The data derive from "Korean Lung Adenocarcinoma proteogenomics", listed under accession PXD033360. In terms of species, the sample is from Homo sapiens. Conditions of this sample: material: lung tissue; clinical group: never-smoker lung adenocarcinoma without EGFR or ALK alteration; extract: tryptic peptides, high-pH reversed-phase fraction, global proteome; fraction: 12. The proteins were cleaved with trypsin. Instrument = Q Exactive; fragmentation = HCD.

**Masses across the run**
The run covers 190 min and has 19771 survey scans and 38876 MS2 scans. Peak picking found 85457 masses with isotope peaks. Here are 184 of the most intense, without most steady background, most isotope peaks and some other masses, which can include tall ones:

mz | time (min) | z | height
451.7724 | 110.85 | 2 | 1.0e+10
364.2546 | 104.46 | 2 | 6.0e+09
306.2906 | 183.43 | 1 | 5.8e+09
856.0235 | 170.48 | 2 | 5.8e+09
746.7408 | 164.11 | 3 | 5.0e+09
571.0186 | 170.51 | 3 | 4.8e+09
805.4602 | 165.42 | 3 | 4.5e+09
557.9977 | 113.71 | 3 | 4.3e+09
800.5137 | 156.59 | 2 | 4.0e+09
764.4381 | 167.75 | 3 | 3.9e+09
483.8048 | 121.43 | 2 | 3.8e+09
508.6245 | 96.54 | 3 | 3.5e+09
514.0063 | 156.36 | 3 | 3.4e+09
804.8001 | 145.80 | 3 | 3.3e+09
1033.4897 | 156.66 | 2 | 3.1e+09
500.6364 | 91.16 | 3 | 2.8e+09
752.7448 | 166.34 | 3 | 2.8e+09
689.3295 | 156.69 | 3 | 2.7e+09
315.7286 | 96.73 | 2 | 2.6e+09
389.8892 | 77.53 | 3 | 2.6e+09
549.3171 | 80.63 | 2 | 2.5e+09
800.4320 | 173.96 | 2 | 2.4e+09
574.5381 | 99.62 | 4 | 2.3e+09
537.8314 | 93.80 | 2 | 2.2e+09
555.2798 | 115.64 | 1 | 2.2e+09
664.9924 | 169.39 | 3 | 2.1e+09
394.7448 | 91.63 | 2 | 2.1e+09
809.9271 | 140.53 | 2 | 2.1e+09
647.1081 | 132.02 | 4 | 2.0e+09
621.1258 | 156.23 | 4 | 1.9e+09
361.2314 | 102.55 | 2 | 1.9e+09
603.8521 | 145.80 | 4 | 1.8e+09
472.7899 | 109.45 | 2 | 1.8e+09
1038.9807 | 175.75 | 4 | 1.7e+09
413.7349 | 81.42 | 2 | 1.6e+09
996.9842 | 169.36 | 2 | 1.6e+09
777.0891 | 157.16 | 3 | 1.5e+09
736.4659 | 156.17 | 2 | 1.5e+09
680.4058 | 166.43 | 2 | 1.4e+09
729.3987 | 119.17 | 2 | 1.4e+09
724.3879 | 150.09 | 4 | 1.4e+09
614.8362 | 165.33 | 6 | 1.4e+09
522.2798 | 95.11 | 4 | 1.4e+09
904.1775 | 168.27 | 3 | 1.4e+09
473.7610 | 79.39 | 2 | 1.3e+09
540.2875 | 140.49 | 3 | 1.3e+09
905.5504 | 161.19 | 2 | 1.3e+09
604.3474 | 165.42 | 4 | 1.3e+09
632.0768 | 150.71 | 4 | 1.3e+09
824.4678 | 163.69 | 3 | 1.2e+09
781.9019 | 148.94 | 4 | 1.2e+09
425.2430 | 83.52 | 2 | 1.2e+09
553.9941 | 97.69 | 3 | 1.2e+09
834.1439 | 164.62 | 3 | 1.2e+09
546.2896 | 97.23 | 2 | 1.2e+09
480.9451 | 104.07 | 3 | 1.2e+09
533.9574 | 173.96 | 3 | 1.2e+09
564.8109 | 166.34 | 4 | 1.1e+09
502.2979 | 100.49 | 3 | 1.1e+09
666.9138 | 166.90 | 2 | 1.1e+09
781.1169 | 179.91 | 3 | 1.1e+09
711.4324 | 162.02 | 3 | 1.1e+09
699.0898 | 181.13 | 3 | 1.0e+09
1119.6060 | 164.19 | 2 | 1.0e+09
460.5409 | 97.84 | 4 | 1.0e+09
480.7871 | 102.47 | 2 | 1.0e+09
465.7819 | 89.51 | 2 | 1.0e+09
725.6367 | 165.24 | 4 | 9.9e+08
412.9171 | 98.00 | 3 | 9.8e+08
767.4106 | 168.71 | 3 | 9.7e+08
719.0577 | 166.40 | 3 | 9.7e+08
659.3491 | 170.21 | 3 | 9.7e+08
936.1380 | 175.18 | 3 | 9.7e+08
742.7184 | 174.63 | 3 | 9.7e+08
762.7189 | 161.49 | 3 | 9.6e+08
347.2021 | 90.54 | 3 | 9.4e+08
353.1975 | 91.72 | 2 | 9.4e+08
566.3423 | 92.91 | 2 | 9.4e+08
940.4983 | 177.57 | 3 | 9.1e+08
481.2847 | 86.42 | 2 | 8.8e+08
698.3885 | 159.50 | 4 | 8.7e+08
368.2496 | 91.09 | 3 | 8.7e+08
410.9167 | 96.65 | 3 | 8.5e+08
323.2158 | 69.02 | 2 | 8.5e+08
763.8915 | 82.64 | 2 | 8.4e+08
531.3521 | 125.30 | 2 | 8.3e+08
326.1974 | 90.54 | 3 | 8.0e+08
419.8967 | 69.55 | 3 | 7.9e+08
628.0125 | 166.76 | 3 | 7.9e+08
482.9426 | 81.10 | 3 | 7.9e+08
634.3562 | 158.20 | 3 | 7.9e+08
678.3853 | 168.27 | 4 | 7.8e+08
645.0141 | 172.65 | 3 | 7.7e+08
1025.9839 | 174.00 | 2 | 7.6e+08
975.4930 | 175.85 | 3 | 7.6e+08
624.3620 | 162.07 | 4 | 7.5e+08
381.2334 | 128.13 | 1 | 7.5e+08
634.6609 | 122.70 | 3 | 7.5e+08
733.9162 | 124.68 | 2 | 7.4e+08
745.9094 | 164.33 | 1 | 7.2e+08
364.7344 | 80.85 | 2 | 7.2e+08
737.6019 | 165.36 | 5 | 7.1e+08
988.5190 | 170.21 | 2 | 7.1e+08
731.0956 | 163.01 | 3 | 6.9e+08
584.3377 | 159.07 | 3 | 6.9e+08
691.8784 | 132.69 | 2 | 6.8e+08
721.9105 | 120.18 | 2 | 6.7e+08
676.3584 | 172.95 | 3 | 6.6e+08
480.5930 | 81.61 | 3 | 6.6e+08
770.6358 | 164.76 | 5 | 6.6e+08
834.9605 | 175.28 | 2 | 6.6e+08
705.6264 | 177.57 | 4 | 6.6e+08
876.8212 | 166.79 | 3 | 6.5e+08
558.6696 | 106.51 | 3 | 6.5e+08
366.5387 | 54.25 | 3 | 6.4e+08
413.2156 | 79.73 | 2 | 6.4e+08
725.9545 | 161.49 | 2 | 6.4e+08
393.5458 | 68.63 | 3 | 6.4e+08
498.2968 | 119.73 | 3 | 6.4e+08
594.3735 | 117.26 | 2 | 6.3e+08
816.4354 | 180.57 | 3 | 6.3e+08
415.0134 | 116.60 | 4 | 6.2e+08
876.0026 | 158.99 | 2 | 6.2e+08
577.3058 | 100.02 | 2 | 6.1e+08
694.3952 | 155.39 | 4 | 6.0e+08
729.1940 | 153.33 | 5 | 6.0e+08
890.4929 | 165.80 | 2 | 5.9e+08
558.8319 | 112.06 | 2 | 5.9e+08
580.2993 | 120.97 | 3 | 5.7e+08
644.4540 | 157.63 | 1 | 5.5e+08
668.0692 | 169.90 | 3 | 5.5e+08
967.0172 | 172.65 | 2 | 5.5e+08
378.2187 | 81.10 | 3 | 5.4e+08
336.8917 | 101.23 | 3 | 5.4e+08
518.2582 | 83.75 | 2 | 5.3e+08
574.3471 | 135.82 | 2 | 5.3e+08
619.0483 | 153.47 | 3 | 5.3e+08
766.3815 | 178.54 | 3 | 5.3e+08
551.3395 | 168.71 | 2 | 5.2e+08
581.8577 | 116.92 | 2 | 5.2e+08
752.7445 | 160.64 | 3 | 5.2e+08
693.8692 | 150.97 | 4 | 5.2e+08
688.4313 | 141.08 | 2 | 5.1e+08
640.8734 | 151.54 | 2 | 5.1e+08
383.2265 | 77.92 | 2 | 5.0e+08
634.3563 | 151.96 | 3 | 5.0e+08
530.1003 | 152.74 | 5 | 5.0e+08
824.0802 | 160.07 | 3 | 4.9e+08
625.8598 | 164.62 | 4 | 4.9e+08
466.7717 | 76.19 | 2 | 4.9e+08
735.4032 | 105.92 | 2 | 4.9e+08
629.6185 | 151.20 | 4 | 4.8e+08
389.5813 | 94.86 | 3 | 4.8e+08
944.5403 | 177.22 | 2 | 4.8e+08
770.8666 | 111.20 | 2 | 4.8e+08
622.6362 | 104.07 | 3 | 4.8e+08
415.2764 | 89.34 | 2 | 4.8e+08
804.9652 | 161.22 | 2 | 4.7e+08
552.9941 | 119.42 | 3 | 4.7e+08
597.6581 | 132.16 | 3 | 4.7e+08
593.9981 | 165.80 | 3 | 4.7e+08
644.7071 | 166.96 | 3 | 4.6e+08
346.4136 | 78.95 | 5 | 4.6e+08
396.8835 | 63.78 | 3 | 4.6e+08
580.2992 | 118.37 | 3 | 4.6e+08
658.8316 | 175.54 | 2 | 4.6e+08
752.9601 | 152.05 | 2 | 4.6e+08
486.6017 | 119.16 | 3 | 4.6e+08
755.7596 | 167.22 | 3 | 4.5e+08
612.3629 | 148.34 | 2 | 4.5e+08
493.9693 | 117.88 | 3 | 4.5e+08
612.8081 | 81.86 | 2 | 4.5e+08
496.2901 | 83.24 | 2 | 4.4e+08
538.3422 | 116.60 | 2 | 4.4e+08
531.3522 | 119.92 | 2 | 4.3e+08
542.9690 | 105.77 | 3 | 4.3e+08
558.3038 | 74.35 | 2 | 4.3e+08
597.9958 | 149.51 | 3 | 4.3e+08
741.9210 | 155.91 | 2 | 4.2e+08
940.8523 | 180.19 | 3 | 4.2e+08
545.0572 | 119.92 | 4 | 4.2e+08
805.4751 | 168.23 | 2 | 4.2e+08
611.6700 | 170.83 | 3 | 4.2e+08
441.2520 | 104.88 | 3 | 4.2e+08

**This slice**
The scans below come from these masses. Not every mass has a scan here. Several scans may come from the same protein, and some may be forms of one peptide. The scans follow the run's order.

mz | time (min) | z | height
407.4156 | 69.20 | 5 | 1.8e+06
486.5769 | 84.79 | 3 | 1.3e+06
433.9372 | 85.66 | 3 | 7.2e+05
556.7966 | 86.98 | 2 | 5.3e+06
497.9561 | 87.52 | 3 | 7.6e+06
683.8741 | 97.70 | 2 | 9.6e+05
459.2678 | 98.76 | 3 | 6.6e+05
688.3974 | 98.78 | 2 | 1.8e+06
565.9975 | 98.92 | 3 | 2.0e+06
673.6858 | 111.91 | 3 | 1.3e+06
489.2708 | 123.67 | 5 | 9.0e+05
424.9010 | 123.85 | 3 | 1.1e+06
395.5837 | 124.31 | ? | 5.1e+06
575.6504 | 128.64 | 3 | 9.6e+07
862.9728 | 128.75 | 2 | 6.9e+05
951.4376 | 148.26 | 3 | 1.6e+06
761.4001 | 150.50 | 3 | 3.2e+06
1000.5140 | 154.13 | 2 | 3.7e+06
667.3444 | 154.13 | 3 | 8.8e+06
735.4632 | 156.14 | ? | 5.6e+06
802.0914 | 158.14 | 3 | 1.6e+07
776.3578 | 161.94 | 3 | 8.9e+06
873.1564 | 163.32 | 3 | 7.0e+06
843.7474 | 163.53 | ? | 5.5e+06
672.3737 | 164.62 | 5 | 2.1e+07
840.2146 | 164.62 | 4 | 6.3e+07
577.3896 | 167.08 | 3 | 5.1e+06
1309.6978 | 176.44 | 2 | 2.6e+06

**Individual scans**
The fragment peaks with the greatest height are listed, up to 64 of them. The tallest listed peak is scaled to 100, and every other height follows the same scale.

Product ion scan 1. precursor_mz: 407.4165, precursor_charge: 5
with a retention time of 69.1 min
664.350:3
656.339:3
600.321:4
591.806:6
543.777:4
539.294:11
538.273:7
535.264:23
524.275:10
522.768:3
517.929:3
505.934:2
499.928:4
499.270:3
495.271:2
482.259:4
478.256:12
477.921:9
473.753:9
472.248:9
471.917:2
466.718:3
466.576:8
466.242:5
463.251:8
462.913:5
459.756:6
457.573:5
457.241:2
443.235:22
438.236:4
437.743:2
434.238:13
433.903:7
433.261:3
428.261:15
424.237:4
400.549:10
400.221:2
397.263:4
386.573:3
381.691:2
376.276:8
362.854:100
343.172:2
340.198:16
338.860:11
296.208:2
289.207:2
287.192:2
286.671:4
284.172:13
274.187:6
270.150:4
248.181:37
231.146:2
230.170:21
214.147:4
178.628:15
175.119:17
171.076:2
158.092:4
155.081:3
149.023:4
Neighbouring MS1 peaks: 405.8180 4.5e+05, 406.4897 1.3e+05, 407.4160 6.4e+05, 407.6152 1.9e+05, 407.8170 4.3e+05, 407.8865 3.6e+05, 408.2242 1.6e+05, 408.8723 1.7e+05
Best hit: unknown

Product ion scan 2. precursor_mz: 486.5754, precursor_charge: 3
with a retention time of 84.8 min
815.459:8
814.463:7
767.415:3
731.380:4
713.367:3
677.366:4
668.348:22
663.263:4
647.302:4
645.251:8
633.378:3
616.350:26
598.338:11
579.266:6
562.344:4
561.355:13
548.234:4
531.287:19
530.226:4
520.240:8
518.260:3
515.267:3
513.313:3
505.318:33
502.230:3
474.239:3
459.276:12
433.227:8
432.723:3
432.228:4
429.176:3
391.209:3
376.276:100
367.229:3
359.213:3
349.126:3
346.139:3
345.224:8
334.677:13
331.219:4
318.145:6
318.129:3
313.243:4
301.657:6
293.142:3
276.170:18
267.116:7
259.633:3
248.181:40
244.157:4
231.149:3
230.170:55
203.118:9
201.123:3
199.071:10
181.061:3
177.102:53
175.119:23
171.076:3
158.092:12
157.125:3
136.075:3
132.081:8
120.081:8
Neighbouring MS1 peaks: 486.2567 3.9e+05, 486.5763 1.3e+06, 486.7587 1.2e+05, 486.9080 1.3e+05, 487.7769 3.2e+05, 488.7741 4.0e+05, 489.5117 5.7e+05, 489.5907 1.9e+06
Best hit: unknown

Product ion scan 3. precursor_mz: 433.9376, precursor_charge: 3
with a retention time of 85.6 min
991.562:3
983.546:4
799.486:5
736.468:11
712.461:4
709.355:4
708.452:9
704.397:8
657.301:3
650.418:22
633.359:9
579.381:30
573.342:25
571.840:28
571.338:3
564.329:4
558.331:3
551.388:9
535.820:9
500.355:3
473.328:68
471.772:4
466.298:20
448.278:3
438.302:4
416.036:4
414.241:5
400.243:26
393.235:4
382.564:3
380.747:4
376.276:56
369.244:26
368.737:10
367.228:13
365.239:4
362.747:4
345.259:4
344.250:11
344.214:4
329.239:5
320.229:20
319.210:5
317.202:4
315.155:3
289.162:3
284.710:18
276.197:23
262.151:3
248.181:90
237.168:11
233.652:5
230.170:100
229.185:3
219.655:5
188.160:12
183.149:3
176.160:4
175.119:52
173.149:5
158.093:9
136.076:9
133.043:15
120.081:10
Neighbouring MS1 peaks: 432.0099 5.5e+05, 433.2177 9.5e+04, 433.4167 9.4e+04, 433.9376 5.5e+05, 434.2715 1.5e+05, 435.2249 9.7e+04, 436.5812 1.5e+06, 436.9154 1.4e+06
Best hit: [+229.1629]-RPIAC[+57.0215]PK[+229.1629]
Match confidence: 95%
Source protein: DNA-binding protein REPIN1 (REPIN1, Q9BWE0)
Identified fragments:
133.043,C(cam) immonium
230.170,intact tag
233.652,b2-NH3^2+
237.168,y2^2+
376.276,y1
414.241,b5^2+
466.298,b2-NH3
473.328,y2
579.381,b3-NH3
633.359,y3
650.418,b4-NH3
704.397,y4

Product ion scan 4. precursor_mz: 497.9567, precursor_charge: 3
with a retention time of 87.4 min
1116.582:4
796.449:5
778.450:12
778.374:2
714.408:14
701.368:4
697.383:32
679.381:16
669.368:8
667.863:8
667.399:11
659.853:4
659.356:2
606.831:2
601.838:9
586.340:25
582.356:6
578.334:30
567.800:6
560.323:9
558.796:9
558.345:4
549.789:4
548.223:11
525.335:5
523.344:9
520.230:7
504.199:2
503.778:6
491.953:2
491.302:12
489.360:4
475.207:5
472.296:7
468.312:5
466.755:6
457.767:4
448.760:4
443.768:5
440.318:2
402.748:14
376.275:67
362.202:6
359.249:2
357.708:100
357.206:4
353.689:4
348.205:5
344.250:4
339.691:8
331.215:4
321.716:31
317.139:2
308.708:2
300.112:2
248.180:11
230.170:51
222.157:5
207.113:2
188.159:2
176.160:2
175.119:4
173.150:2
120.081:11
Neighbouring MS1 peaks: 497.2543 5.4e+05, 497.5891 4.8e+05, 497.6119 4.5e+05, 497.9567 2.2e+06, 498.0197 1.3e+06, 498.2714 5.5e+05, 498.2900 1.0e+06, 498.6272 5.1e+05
Best hit: [+229.1629]-RVGGDVTSDK[+229.1629]
Match confidence: 99%
Source protein: Leucine--tRNA ligase, mitochondrial (LARS2, Q15031)
Identified fragments:
230.170,intact tag
357.708,b5^2+
359.249,y1-NH3
376.275,y1
448.760,b7-H2O^2+
457.767,b7^2+
468.312,b2-NH3
491.302,y2
491.953,precursor-H2O^3+
525.335,b3-NH3
549.789,b9-H2O^2+
558.796,b9^2+
560.323,y3-H2O
578.334,y3
582.356,b4-NH3
679.381,y4
697.383,b5-NH3
714.408,b5
778.450,y5
796.449,b6-NH3
1116.582,b9

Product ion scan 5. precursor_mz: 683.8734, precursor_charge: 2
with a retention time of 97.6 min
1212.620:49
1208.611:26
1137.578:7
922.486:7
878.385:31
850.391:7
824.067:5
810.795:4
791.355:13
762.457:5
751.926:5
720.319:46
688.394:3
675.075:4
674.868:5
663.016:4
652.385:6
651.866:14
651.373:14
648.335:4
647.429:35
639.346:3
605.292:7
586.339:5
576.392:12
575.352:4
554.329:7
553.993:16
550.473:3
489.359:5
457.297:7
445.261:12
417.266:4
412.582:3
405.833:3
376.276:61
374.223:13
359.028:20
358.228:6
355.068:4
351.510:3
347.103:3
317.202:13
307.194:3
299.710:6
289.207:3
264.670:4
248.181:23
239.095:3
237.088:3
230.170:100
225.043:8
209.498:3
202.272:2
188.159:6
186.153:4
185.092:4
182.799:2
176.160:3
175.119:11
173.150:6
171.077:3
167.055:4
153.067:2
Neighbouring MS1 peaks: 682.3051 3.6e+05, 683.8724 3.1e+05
Best hit: [+229.1629]-SGAC[+57.0215]DASIK[+229.1629]
Match confidence: 99%
Source protein: Guanine nucleotide-binding protein G(I)/G(S)/G(T) subunit beta-2 (GNB2, P62879)
Identified fragments:
230.170,intact tag
289.207,a1
317.202,b1
347.103,int(AC[+57.0215]D)
374.223,b2
376.276,y1
417.266,a3
445.261,b3
489.359,y2
576.392,y3
605.292,b4
647.429,y4
674.868,precursor-H2O^2+
720.319,b5
762.457,y5
791.355,b6
850.391,a7
878.385,b7
922.486,y6

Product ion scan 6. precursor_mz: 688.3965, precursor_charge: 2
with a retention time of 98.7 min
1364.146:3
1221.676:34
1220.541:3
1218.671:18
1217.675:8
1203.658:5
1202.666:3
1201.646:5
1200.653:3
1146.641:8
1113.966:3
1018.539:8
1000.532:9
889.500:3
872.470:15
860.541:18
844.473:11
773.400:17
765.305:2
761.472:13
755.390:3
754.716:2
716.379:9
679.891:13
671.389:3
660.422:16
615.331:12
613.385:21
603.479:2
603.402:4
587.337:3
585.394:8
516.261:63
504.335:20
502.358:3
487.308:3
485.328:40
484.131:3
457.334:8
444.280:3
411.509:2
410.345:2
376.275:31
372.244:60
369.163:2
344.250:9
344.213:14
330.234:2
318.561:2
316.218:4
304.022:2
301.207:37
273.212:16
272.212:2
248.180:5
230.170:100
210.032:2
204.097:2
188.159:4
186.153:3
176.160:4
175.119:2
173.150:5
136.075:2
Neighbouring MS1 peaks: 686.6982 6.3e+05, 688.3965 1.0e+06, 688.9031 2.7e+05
Best hit: [+229.1629]-NGDVTGVQK[+229.1629]
Match confidence: 90%
Source protein: Caskin-2 (CASKIN2, Q8WXE0)
Identified fragments:
230.170,intact tag
316.218,a1
344.213,b1
376.275,y1
487.308,y2-NH3
504.335,y2
516.261,b3
585.394,y3-H2O
587.337,a4
603.402,y3
615.331,b4
660.422,y4
679.891,precursor-NH3^2+
716.379,b5
755.390,b6-H2O
761.472,y5
773.400,b6
844.473,a7
860.541,y6
872.470,b7
1000.532,b8

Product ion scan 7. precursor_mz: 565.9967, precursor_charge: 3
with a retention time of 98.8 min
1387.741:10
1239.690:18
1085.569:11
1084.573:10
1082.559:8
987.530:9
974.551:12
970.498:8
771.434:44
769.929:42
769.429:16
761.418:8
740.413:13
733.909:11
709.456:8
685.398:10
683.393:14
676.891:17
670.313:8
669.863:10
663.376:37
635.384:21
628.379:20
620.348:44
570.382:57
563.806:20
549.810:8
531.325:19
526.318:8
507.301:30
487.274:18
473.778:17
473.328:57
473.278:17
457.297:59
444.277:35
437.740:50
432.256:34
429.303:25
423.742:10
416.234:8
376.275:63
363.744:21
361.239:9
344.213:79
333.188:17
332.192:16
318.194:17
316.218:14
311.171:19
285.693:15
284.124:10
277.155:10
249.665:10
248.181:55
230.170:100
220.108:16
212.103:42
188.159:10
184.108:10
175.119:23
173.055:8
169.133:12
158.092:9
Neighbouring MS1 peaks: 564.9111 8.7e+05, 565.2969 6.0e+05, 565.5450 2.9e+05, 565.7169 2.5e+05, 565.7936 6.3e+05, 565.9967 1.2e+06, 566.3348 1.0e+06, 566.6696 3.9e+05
Best hit: [+229.1629]-NLPEGTERPPK[+229.1629]
Match confidence: 99%
Source protein: Caskin-2 (CASKIN2, Q8WXE0)
Identified fragments:
230.170,intact tag
284.124,int(PEG)
285.693,y3^2+
316.218,a1
344.213,b1
363.744,y4^2+
376.275,y1
429.303,a2
457.297,b2
473.328,y2
507.301,y7^2+
563.806,b8^2+
570.382,y3
620.348,y9^2+
670.313,int(PEGTER)
676.891,y10^2+
683.393,b4
709.456,y4-NH3
740.413,b5
970.498,b7
1239.690,y9

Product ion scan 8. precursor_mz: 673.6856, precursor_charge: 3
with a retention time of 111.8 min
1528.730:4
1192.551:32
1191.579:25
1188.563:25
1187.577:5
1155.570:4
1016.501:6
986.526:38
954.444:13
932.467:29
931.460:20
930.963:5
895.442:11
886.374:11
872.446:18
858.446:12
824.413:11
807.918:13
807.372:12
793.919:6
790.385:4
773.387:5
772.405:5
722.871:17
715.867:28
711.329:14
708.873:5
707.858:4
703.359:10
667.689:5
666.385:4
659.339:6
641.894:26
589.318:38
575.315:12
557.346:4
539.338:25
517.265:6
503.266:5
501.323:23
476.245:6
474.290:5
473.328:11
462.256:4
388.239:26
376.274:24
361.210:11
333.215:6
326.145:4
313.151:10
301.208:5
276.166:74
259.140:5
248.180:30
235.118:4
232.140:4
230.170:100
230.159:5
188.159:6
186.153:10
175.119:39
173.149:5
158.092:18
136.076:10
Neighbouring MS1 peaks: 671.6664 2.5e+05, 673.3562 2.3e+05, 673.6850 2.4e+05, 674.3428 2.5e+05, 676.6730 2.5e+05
Best hit: [+229.1629]-PFDNSSRPSQVVAETR
Match confidence: 99%
Source protein: Elongation factor 2 (EEF2, P13639)
Identified fragments:
158.092,y1-NH3
175.119,y1
230.170,intact tag
259.140,y2-NH3
276.166,y2
313.151,int(PSQ)
474.290,b2
476.245,y4
517.265,b7^2+
575.315,y5
589.318,b3
703.359,b4
715.867,y13^2+
722.871,b11^2+
772.405,b12^2+
773.387,y14^2+
790.385,b5
807.918,b13^2+
872.446,b14^2+
986.526,y9
1016.501,b7-NH3
1528.730,y14-NH3

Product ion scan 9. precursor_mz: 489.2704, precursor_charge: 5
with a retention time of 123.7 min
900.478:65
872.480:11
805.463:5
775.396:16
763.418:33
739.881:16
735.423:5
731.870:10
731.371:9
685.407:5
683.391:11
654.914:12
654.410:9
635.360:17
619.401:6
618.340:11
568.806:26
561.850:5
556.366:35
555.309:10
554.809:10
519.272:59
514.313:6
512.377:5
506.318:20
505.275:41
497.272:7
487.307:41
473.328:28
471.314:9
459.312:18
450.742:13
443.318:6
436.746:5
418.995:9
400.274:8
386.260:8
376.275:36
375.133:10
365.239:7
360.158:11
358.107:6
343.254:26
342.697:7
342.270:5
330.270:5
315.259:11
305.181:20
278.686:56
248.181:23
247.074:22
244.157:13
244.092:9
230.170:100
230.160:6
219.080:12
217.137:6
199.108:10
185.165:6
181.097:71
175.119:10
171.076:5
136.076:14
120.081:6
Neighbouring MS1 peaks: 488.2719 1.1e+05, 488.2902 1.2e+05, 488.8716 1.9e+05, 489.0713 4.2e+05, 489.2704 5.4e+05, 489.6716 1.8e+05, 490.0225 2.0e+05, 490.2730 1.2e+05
Best hit: [+229.1629]-LYEQHHVVQDMLVPM[+15.9949]K[+229.1629] picked at isotope +1
Match confidence: 50%
Lower-ranked matches: [+229.1629]-LYEQHHVVQDM[+15.9949]LVPMK[+229.1629] picked at isotope +1 [40%]; [+229.1629]-LYEQHHVVQDMLVP[+15.9949]MK[+229.1629] picked at isotope +1 [5%]
These differ only in where the modification sits.
Source protein: Delta(24)-sterol reductase (DHCR24, Q15392)
Identified fragments under the best match:
136.076,Y immonium
230.170,intact tag
315.259,a1
343.254,b1
360.158,int(DML)
375.133,int(QDM)
376.275,y1
450.742,b5^2+
459.312,y2-CH4SO
506.318,b2
519.272,b6^2+
556.366,y3-CH4SO
568.806,b7^2+
618.340,b8^2+
635.360,b3
731.371,b10-NH3^2+
731.870,b10-NH3^2+ 13C
735.423,a4
739.881,b10^2+
763.418,b4
872.480,a5
900.478,b5

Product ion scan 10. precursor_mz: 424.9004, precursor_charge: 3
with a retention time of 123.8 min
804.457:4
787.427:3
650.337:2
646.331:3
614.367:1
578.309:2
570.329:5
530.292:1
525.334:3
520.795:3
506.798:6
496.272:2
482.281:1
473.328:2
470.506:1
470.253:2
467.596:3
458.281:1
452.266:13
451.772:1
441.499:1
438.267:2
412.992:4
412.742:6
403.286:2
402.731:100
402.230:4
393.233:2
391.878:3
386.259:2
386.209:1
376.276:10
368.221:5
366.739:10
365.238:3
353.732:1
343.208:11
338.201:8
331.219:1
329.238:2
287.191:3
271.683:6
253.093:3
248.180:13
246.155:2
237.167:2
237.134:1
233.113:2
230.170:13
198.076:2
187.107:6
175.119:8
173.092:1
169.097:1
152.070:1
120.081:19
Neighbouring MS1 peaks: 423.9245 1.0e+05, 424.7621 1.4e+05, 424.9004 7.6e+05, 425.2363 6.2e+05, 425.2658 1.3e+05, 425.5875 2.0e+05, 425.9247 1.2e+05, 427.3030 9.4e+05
Best hit: [+229.1629]-GVRFDVHDV
Match confidence: 99%
Source protein: Elongation factor 2 (EEF2, P13639)
Identified fragments:
120.081,F immonium
230.170,intact tag
233.113,y2
237.134,int(VH)
253.093,int(HD)
271.683,b3^2+
287.191,b1
386.259,b2
402.731,b5^2+
452.266,b6^2+
520.795,b7^2+
525.334,b3-NH3
578.309,b8^2+
787.427,b5-NH3
804.457,b5

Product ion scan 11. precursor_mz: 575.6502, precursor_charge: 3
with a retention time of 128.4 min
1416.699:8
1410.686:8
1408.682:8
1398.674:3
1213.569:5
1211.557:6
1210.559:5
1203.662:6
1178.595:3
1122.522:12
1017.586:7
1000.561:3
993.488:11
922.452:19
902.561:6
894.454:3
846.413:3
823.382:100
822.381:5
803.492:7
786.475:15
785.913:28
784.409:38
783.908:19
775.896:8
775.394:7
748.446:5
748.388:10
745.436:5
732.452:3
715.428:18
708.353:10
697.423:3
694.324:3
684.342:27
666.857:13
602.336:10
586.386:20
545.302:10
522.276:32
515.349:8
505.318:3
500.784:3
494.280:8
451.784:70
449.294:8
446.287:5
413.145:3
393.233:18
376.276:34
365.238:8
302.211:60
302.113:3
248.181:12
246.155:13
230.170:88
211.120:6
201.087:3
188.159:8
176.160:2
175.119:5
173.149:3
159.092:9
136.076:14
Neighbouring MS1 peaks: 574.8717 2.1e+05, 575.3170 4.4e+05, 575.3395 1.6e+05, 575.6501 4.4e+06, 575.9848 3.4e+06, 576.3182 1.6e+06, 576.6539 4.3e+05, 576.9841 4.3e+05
Best hit: [+229.1629]-YEWDVAEARK[+229.1629]
Match confidence: 99%
Source protein: Elongation factor 2 (EEF2, P13639)
Identified fragments:
136.076,Y immonium
159.092,W immonium
201.087,int(AE)
230.170,intact tag
302.113,int(WD)
302.211,y3^2+
365.238,a1
376.276,y1
393.233,b1
451.784,y6^2+
494.280,a2
500.784,y7-NH3^2+
515.349,y2-NH3
522.276,b2
586.386,y3-NH3
602.336,y8^2+
666.857,y9^2+
708.353,b3
715.428,y4-NH3
732.452,y4
803.492,y5
823.382,b4
894.454,a5
902.561,y6
922.452,b5
993.488,b6
1000.561,y7-NH3
1017.586,y7
1122.522,b7
1203.662,y8

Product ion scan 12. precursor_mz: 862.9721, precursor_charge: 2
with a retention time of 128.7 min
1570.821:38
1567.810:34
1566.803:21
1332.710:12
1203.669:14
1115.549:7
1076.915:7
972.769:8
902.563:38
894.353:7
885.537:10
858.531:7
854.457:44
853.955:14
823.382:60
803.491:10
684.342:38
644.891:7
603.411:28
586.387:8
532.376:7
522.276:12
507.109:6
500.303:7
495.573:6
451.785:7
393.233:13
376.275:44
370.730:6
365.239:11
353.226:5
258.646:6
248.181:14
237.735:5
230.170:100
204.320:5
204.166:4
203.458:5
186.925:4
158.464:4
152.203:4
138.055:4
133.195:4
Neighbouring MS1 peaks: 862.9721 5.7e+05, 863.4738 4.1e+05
Same neutral mass as scan 11, in a different charge state and at about the same time. Shared peaks include that scan's b1, b2, b4, y1, y5, y6, y6^2+ and y8.
Best hit: [+229.1629]-YEWDVAEARK[+229.1629]
Match confidence: 99%
Source protein: Elongation factor 2 (EEF2, P13639)
Identified fragments:
230.170,intact tag
365.239,a1
376.275,y1
393.233,b1
451.785,y6^2+
522.276,b2
532.376,y2
586.387,y3-NH3
603.411,y3
803.491,y5
823.382,b4
854.457,precursor-NH3^2+
885.537,y6-NH3
902.563,y6
1203.669,y8
1332.710,y9

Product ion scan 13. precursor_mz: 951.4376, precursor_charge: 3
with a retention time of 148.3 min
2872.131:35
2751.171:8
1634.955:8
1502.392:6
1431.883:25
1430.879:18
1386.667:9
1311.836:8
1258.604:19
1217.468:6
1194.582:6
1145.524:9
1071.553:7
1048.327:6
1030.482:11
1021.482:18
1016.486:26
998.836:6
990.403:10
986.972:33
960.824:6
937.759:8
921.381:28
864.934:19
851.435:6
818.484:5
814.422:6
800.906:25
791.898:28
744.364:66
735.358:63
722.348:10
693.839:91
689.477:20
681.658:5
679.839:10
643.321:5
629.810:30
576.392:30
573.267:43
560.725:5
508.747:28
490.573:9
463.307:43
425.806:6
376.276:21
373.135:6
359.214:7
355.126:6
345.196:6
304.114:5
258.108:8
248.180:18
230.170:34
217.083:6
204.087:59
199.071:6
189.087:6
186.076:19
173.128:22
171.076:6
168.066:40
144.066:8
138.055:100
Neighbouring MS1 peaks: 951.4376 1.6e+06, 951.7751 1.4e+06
Best hit: [+229.1629]-DRPSESDELQTIQEDSAATSESLD
Match confidence: 90%
Source protein: Myelin basic protein (MBP, P02686)
Identified fragments:
171.076,int(TS-H2O)
189.087,int(TS)
199.071,int(SE-H2O)
217.083,int(SE)
230.170,intact tag
258.108,int(QE)
304.114,int(SES)
345.196,b1
355.126,int(QED-H2O)
373.135,int(QED)
508.747,b7^2+
573.267,b8^2+
629.810,b9^2+
693.839,b10^2+
735.358,b11-H2O^2+
744.364,b11^2+
791.898,b12-H2O^2+
800.906,b12^2+
814.422,b5
864.934,b13^2+
986.972,b15^2+
1016.486,b7
1021.482,b16-H2O^2+
1030.482,b16^2+
1145.524,b8
1258.604,b9
1386.667,b10

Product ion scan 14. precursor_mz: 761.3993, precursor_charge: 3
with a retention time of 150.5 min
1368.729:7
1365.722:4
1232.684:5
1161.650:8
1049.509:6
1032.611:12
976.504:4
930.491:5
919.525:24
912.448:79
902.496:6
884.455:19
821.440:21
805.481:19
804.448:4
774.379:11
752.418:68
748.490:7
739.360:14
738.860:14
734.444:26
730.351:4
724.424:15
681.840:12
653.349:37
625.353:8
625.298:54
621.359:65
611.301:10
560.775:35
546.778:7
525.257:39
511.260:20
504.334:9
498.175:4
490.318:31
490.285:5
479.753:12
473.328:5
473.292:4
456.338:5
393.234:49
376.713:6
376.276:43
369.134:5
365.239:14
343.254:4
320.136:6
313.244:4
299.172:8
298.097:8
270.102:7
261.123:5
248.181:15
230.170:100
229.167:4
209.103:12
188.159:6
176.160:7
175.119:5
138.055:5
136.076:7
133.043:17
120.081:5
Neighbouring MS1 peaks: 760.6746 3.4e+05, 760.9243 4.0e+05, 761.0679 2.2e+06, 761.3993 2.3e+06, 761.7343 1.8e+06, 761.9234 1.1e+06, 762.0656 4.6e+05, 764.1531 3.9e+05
Best hit: no peptide assigned

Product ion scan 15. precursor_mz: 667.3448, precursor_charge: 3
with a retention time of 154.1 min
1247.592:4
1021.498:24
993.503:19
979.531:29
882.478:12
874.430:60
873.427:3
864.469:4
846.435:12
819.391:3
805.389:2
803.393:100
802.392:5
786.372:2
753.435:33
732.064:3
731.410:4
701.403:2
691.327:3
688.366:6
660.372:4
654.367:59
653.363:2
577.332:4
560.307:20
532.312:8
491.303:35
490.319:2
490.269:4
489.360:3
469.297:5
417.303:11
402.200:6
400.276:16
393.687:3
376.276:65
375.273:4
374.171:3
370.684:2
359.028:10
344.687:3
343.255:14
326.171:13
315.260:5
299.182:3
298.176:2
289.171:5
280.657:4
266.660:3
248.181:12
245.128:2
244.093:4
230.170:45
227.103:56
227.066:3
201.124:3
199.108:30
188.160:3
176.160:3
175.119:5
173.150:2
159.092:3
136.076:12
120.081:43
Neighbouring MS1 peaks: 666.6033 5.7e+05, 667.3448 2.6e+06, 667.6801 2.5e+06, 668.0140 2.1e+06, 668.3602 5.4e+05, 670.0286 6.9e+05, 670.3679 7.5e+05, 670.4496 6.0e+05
Best hit: [+229.1629]-LGC[+57.0215]QDAFPEVYDK[+229.1629]
Match confidence: 99%
Source protein: Delta(24)-sterol reductase (DHCR24, Q15392)
Identified fragments:
120.081,F immonium
136.076,Y immonium
199.108,int(PE-CO)
227.103,int(PE)
230.170,intact tag
244.093,int(QD)
245.128,int(FP)
315.260,a1
326.171,int(PEV)
343.255,b1
374.171,int(FPE)
376.276,y1
400.276,b2
490.269,y6^2+
491.303,y2
532.312,a3
560.307,b3
654.367,y3
660.372,a4
688.366,b4
753.435,y4
786.372,b5-NH3
803.393,b5
846.435,a6
864.469,y5-H2O
874.430,b6
882.478,y5
979.531,y6
993.503,a7
1021.498,b7
1247.592,b9

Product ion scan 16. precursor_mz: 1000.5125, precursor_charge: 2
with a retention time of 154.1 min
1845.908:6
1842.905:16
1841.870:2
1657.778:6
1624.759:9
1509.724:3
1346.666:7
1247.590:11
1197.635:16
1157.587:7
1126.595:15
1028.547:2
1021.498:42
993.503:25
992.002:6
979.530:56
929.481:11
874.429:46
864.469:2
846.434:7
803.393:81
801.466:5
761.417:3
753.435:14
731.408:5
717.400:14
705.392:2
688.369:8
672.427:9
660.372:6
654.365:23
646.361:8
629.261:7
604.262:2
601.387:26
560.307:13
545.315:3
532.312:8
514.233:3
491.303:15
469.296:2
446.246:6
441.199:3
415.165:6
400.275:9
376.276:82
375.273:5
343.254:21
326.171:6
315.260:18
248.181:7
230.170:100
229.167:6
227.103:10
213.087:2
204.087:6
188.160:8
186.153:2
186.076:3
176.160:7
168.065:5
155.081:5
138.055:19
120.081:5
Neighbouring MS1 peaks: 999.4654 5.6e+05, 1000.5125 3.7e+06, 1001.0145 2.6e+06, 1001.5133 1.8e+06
Same neutral mass as scan 15, in a different charge state and at about the same time. Shared peaks include scan 15's b6, b7, b9, y1, y2, y3, y4 and y6.
Best hit: [+229.1629]-LGC[+57.0215]QDAFPEVYDK[+229.1629]
Match confidence: 99%
Source protein: Delta(24)-sterol reductase (DHCR24, Q15392)
Identified fragments:
120.081,F immonium
227.103,int(PE)
230.170,intact tag
315.260,a1
326.171,int(PEV)
343.254,b1
376.276,y1
400.275,b2
491.303,y2
532.312,a3
560.307,b3
604.262,int(PEVYD)
654.365,y3
660.372,a4
688.369,b4
753.435,y4
803.393,b5
846.434,a6
864.469,y5-H2O
874.429,b6
979.530,y6
992.002,precursor-NH3^2+
993.503,a7
1021.498,b7
1126.595,y7
1197.635,y8
1247.590,b9
1346.666,b10
1509.724,b11
1624.759,b12
1657.778,y12

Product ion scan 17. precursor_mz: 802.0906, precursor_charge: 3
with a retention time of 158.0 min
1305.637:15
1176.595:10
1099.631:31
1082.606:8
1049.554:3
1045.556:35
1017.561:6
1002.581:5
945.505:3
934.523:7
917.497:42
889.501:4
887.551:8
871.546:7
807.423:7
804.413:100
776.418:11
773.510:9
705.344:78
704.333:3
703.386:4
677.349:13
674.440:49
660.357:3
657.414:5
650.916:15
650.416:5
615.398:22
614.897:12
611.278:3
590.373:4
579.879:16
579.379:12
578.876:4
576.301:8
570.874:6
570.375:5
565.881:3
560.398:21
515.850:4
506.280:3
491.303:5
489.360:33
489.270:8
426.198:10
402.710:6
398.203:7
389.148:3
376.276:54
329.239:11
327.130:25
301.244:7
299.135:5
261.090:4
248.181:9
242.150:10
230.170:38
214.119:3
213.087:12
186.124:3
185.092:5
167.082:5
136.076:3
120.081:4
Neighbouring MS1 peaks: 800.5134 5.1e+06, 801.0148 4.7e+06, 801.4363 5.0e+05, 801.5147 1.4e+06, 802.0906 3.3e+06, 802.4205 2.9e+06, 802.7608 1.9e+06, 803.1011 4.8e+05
Best hit: [+229.1629]-VC[+57.0215]SEVLQMEPDNVNALK[+229.1629]
Match confidence: 99%
Source protein: DnaJ homolog subfamily C member 3 (DNAJC3, Q13217)
Identified fragments:
185.092,int(PD-CO)
186.124,int(NV-CO)
213.087,int(PD)
214.119,int(NV)
230.170,intact tag
242.150,int(LQ)
261.090,int(ME)
301.244,a1
327.130,int(PDN)
329.239,b1
376.276,y1
389.148,int(QME)
426.198,int(PDNV)
489.270,b2
489.360,y2
560.398,y3
576.301,b3
611.278,int(PDNVNA)
657.414,y4-NH3
674.440,y4
677.349,a4
705.344,b4
773.510,y5
776.418,a5
804.413,b5
887.551,y6
889.501,a6
917.497,b6
1002.581,y7
1017.561,a7
1045.556,b7
1082.606,y8-NH3
1099.631,y8
1176.595,b8
1305.637,b9

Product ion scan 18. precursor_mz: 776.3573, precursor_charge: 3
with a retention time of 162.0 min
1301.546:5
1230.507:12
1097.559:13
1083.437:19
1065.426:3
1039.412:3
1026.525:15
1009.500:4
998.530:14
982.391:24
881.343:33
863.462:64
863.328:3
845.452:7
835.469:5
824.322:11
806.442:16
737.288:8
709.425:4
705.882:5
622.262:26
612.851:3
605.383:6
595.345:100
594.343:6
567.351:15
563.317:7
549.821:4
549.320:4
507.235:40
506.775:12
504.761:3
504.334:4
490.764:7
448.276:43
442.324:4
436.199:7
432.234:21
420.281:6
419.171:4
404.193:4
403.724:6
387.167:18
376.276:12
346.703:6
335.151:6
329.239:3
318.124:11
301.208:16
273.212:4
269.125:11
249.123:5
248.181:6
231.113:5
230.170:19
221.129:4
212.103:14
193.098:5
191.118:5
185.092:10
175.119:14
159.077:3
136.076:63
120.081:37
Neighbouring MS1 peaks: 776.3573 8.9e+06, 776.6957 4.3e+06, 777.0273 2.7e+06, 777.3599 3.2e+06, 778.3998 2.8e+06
Best hit: [+229.1629]-AFFPNGYAFTTGSDDATC[+57.0215]R
Match confidence: 99%
Source protein: Guanine nucleotide-binding protein G(I)/G(S)/G(T) subunit beta-2 (GNB2, P62879)
Identified fragments:
120.081,F immonium
136.076,Y immonium
159.077,int(TG)
175.119,y1
212.103,int(PN)
221.129,int(FT-CO)
230.170,intact tag
231.113,int(FT-H2O)
249.123,int(FT)
269.125,int(PNG)
273.212,a1
301.208,b1
318.124,y2-NH3
335.151,y2
419.171,y3-NH3
420.281,a2
436.199,y3
448.276,b2
507.235,y4
567.351,a3
595.345,b3
622.262,y5
737.288,y6
806.442,b5
824.322,y7
835.469,a6
845.452,b6-H2O
863.328,y8-H2O
863.462,b6
881.343,y8
982.391,y9
998.530,a7
1009.500,b7-NH3
1026.525,b7
1065.426,y10-H2O
1083.437,y10
1097.559,b8
1230.507,y11
1301.546,y12

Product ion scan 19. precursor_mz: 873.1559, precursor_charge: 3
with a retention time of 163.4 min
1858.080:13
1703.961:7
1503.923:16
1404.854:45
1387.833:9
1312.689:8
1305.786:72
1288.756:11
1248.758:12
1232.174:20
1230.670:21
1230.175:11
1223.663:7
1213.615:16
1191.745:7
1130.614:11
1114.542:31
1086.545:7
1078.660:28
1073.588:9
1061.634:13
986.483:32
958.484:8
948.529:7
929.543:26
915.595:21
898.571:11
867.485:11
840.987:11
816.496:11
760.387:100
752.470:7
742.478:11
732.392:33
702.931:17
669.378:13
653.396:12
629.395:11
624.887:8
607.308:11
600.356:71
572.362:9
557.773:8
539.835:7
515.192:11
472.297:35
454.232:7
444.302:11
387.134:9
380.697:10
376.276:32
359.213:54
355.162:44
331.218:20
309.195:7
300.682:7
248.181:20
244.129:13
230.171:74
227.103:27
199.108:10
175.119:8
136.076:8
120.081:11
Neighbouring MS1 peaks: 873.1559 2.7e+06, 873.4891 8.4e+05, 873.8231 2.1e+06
Best hit: [+229.1629]-EIQC[+57.0215]PEQVVGGIYGVLNRK[+229.1629]
Match confidence: 99%
Source protein: Elongation factor 2 (EEF2, P13639)
Identified fragments:
136.076,Y immonium
199.108,int(PE-CO)
227.103,int(PE)
230.171,intact tag
331.218,a1
355.162,int(PEQ)
359.213,b1
376.276,y1
387.134,int(C[+57.0215]PE)
444.302,a2
454.232,int(PEQV)
472.297,b2
515.192,int(QC[+57.0215]PE)
539.835,y7^2+
572.362,a3
600.356,b3
624.887,y9^2+
629.395,y3-NH3
653.396,y10^2+
702.931,y11^2+
732.392,a4
742.478,y4-NH3
752.470,y12^2+
760.387,b4
816.496,y13^2+
867.485,precursor-NH3^3+
898.571,y6-NH3
915.595,y6
929.543,y15^2+
958.484,a6
986.483,b6
1061.634,y7-NH3
1073.588,y17^2+
1078.660,y7
1086.545,a7
1114.542,b7
1191.745,y8
1213.615,b8
1248.758,y9
1288.756,y10-NH3
1305.786,y10
1312.689,b9
1387.833,y11-NH3
1404.854,y11
1503.923,y12
1858.080,y15

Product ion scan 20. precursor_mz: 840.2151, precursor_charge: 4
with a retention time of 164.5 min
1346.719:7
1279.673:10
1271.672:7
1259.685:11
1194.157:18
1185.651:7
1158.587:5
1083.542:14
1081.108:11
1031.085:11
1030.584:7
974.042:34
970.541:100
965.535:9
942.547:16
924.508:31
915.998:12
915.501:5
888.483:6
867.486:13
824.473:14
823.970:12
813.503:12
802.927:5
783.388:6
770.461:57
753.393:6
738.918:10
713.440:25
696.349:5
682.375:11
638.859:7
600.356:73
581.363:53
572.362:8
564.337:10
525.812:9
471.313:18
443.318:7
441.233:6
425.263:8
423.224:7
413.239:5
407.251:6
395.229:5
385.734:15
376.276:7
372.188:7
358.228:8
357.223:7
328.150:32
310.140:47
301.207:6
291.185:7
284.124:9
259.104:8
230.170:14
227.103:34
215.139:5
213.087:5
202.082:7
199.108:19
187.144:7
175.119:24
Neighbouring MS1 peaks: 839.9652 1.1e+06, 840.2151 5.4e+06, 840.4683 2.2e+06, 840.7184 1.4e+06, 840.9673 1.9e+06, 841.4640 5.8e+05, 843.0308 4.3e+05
Best hit: [+229.1629]-AGLELGAEPETIVNSGLISPEGLAIDHIRR picked at isotope +1
Match confidence: 99%
Source protein: Nidogen-2 (NID2, Q14112)
Identified fragments:
175.119,y1
187.144,int(TI-CO)
199.108,int(EP-CO)
202.082,int(NS)
215.139,int(TI)
227.103,int(EP)
230.170,intact tag
259.104,int(NSG)
284.124,int(PEG)
291.185,y4^2+
301.207,b1
310.140,int(PET-H2O)
328.150,int(PET)
358.228,b2
372.188,int(NSGL)
407.251,int(HIR)
413.239,int(GLEL)
441.233,int(PETI)
443.318,a3
471.313,b3
525.812,y9^2+
564.337,y4-NH3
572.362,a4
581.363,y4
600.356,b4
638.859,y11^2+
682.375,y12^2+
713.440,b5
738.918,y13^2+
770.461,b6
823.970,y15^2+
824.473,y15^2+ 13C
867.486,y16^2+
915.501,y17-H2O^2+
915.998,y17-NH3^2+
924.508,y17^2+
942.547,a8
965.535,y18-NH3^2+
970.541,b8
974.042,y18^2+
1030.584,y19^2+
1031.085,y19^2+ 13C
1081.108,y20^2+
1185.651,y22-NH3^2+
1194.157,y22^2+
1259.685,y11-NH3
1279.673,b11-H2O
1346.719,y12-NH3

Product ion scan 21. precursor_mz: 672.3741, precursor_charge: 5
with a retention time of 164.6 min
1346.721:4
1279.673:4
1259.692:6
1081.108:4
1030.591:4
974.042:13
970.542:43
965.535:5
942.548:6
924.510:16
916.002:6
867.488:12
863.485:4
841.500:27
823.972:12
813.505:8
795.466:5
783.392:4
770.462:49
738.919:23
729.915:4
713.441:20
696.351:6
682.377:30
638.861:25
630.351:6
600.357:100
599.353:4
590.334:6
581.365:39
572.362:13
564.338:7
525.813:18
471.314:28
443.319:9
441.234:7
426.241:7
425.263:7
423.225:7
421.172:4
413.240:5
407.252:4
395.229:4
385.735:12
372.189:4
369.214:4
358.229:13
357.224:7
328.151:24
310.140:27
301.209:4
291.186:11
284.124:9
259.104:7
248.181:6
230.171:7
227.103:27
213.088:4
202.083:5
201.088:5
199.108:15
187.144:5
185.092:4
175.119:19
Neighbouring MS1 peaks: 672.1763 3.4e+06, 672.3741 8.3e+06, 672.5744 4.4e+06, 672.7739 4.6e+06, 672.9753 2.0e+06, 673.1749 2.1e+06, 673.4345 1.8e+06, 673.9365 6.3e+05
Best hit: [+229.1629]-AGLELGAEPETIVNSGLISPEGLAIDHIRR picked at isotope +1
Match confidence: 99%
Source protein: Nidogen-2 (NID2, Q14112)
Identified fragments:
175.119,y1
185.092,int(SP)
199.108,int(EP-CO)
201.088,int(AE)
202.083,int(NS)
227.103,int(EP)
230.171,intact tag
259.104,int(NSG)
284.124,int(PEG)
291.186,y4^2+
301.209,b1
310.140,int(PET-H2O)
328.151,int(PET)
358.229,b2
372.189,int(NSGL)
407.252,int(HIR)
413.240,int(GLEL)
426.241,y11^3+
441.234,int(PETI)
443.319,a3
471.314,b3
525.813,y9^2+
564.338,y4-NH3
572.362,a4
581.365,y4
590.334,y10^2+
600.357,b4
630.351,y11-NH3^2+
638.861,y11^2+
682.377,y12^2+
713.441,b5
729.915,y13-H2O^2+
738.919,y13^2+
770.462,b6
795.466,y14^2+
813.505,a7
823.972,y15^2+
841.500,b7
863.485,y7-NH3
867.488,y16^2+
916.002,y17-NH3^2+
924.510,y17^2+
942.548,a8
965.535,y18-NH3^2+
970.542,b8
974.042,y18^2+
1030.591,y19^2+
1081.108,y20^2+
1259.692,y11-NH3
1279.673,b11-H2O
1346.721,y12-NH3

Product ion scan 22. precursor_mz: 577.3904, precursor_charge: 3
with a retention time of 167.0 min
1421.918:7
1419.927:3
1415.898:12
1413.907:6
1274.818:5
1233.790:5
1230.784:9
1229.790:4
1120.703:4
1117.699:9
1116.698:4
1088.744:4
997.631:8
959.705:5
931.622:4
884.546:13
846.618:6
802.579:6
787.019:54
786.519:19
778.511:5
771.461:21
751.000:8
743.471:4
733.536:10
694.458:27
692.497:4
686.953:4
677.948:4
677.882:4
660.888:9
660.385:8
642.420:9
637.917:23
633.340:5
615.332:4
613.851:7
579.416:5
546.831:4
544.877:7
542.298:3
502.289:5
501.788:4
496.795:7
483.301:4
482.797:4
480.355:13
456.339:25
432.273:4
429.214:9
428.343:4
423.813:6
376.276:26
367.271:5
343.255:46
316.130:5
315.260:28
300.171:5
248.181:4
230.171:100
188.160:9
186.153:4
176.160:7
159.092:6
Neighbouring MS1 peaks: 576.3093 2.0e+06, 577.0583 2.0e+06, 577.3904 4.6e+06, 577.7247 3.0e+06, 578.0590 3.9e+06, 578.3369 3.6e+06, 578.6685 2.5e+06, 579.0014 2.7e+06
Best hit: [+229.1629]-LLQGRSIK[+229.1629]K[+229.1629]
Match confidence: 90%
Source protein: Leucine--tRNA ligase, mitochondrial (LARS2, Q15031)
Identified fragments:
230.171,intact tag
315.260,a1
343.255,b1
367.271,y2^2+
376.276,y1
423.813,y3^2+
428.343,a2
456.339,b2
637.917,y7^2+
677.948,b8^2+
694.458,y8^2+
733.536,y2
846.618,y3
884.546,b6
997.631,b7
1274.818,y7

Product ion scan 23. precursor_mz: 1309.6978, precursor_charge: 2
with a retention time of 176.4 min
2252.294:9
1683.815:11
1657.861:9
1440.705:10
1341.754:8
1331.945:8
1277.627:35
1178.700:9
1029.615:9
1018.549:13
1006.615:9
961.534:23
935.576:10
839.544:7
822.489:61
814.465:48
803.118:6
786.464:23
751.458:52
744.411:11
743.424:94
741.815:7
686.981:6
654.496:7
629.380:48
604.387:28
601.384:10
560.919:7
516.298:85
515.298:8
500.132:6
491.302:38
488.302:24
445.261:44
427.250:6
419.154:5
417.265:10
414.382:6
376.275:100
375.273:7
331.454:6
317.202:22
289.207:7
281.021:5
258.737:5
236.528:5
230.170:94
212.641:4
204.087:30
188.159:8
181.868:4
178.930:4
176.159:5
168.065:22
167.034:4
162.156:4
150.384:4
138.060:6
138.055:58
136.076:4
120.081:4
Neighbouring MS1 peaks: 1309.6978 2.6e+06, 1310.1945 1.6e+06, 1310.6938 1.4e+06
Best hit: [+229.1629]-SQALNAFGSGDYTAAIAFLDK[+229.1629]
Match confidence: 99%
Source protein: DnaJ homolog subfamily C member 3 (DNAJC3, Q13217)
Identified fragments:
120.081,F immonium
136.076,Y immonium
230.170,intact tag
289.207,a1
317.202,b1
376.275,y1
417.265,a2
427.250,b2-H2O
445.261,b2
488.302,a3
491.302,y2
516.298,b3
601.384,a4
604.387,y3
629.380,b4
743.424,b5
751.458,y4
786.464,a6
814.465,b6
822.489,y5
935.576,y6
961.534,b7
1006.615,y7
1018.549,b8
1178.700,y9
1277.627,b11
1341.754,y10
1440.705,b12
1657.861,y14
1683.815,b15

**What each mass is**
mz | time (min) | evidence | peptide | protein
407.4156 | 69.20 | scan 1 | unknown | -
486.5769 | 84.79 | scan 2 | unknown | -
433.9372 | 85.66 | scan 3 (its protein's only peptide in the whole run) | [+229.1629]-RPIAC[+57.0215]PK[+229.1629] | REPIN1 (rests on one peptide)
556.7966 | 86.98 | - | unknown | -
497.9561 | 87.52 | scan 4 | [+229.1629]-RVGGDVTSDK[+229.1629] | LARS2
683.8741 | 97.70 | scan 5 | [+229.1629]-SGAC[+57.0215]DASIK[+229.1629] | GNB2
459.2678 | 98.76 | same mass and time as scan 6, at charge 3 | [+229.1629]-NGDVTGVQK[+229.1629] | CASKIN2
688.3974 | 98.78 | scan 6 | [+229.1629]-NGDVTGVQK[+229.1629] | CASKIN2
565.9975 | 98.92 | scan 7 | [+229.1629]-NLPEGTERPPK[+229.1629] | CASKIN2
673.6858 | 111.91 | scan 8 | [+229.1629]-PFDNSSRPSQVVAETR | EEF2
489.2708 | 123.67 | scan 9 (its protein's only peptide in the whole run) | [+229.1629]-LYEQHHVVQDMLVPM[+15.9949]K[+229.1629] picked at isotope +1 (site uncertain) | DHCR24 (rests on one peptide)
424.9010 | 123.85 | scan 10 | [+229.1629]-GVRFDVHDV | EEF2
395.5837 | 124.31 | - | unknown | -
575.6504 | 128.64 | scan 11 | [+229.1629]-YEWDVAEARK[+229.1629] | EEF2
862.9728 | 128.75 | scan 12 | [+229.1629]-YEWDVAEARK[+229.1629] | EEF2
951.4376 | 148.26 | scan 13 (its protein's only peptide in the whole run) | [+229.1629]-DRPSESDELQTIQEDSAATSESLD | MBP (rests on one peptide)
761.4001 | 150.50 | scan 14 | unknown | -
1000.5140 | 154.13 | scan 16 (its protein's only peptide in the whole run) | [+229.1629]-LGC[+57.0215]QDAFPEVYDK[+229.1629] | DHCR24 (rests on one peptide)
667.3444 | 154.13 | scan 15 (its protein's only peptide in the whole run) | [+229.1629]-LGC[+57.0215]QDAFPEVYDK[+229.1629] | DHCR24 (rests on one peptide)
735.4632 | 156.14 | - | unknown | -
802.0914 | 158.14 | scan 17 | [+229.1629]-VC[+57.0215]SEVLQMEPDNVNALK[+229.1629] | DNAJC3
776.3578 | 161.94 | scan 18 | [+229.1629]-AFFPNGYAFTTGSDDATC[+57.0215]R | GNB2
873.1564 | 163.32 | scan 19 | [+229.1629]-EIQC[+57.0215]PEQVVGGIYGVLNRK[+229.1629] | EEF2
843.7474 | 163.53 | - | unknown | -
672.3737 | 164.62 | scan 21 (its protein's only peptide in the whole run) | [+229.1629]-AGLELGAEPETIVNSGLISPEGLAIDHIRR picked at isotope +1 | NID2 (rests on one peptide)
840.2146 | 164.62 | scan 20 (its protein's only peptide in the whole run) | [+229.1629]-AGLELGAEPETIVNSGLISPEGLAIDHIRR picked at isotope +1 | NID2 (rests on one peptide)
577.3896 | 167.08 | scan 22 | [+229.1629]-LLQGRSIK[+229.1629]K[+229.1629] | LARS2
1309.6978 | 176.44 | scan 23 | [+229.1629]-SQALNAFGSGDYTAAIAFLDK[+229.1629] | DNAJC3

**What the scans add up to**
- Scans 4 and 22: 2 peptides of Leucine--tRNA ligase, mitochondrial (LARS2, Q15031). These scans cover residues 434-443 and 879-887 of its 903 residues.
- Scans 5 and 18: 2 peptides of Guanine nucleotide-binding protein G(I)/G(S)/G(T) subunit beta-2 (GNB2, P62879). These scans cover residues 201-209 and 233-251 of its 340 residues.
- Scans 6 and 7: 2 peptides of Caskin-2 (CASKIN2, Q8WXE0). These scans cover residues 13-21 and 731-741 of its 1202 residues.
- Scans 8, 10, 11, 12 and 19: 4 peptides of Elongation factor 2 (EEF2, P13639). These scans cover residues 639-648, 699-707, 748-766 and 824-839 of its 858 residues.
- Scans 9, 15 and 16: 2 peptides of Delta(24)-sterol reductase (DHCR24, Q15392). These scans cover residues 377-392 and 497-509 of its 516 residues.
- Scans 17 and 23: 2 peptides of DnaJ homolog subfamily C member 3 (DNAJC3, Q13217). These scans cover residues 159-179 and 328-344 of its 504 residues.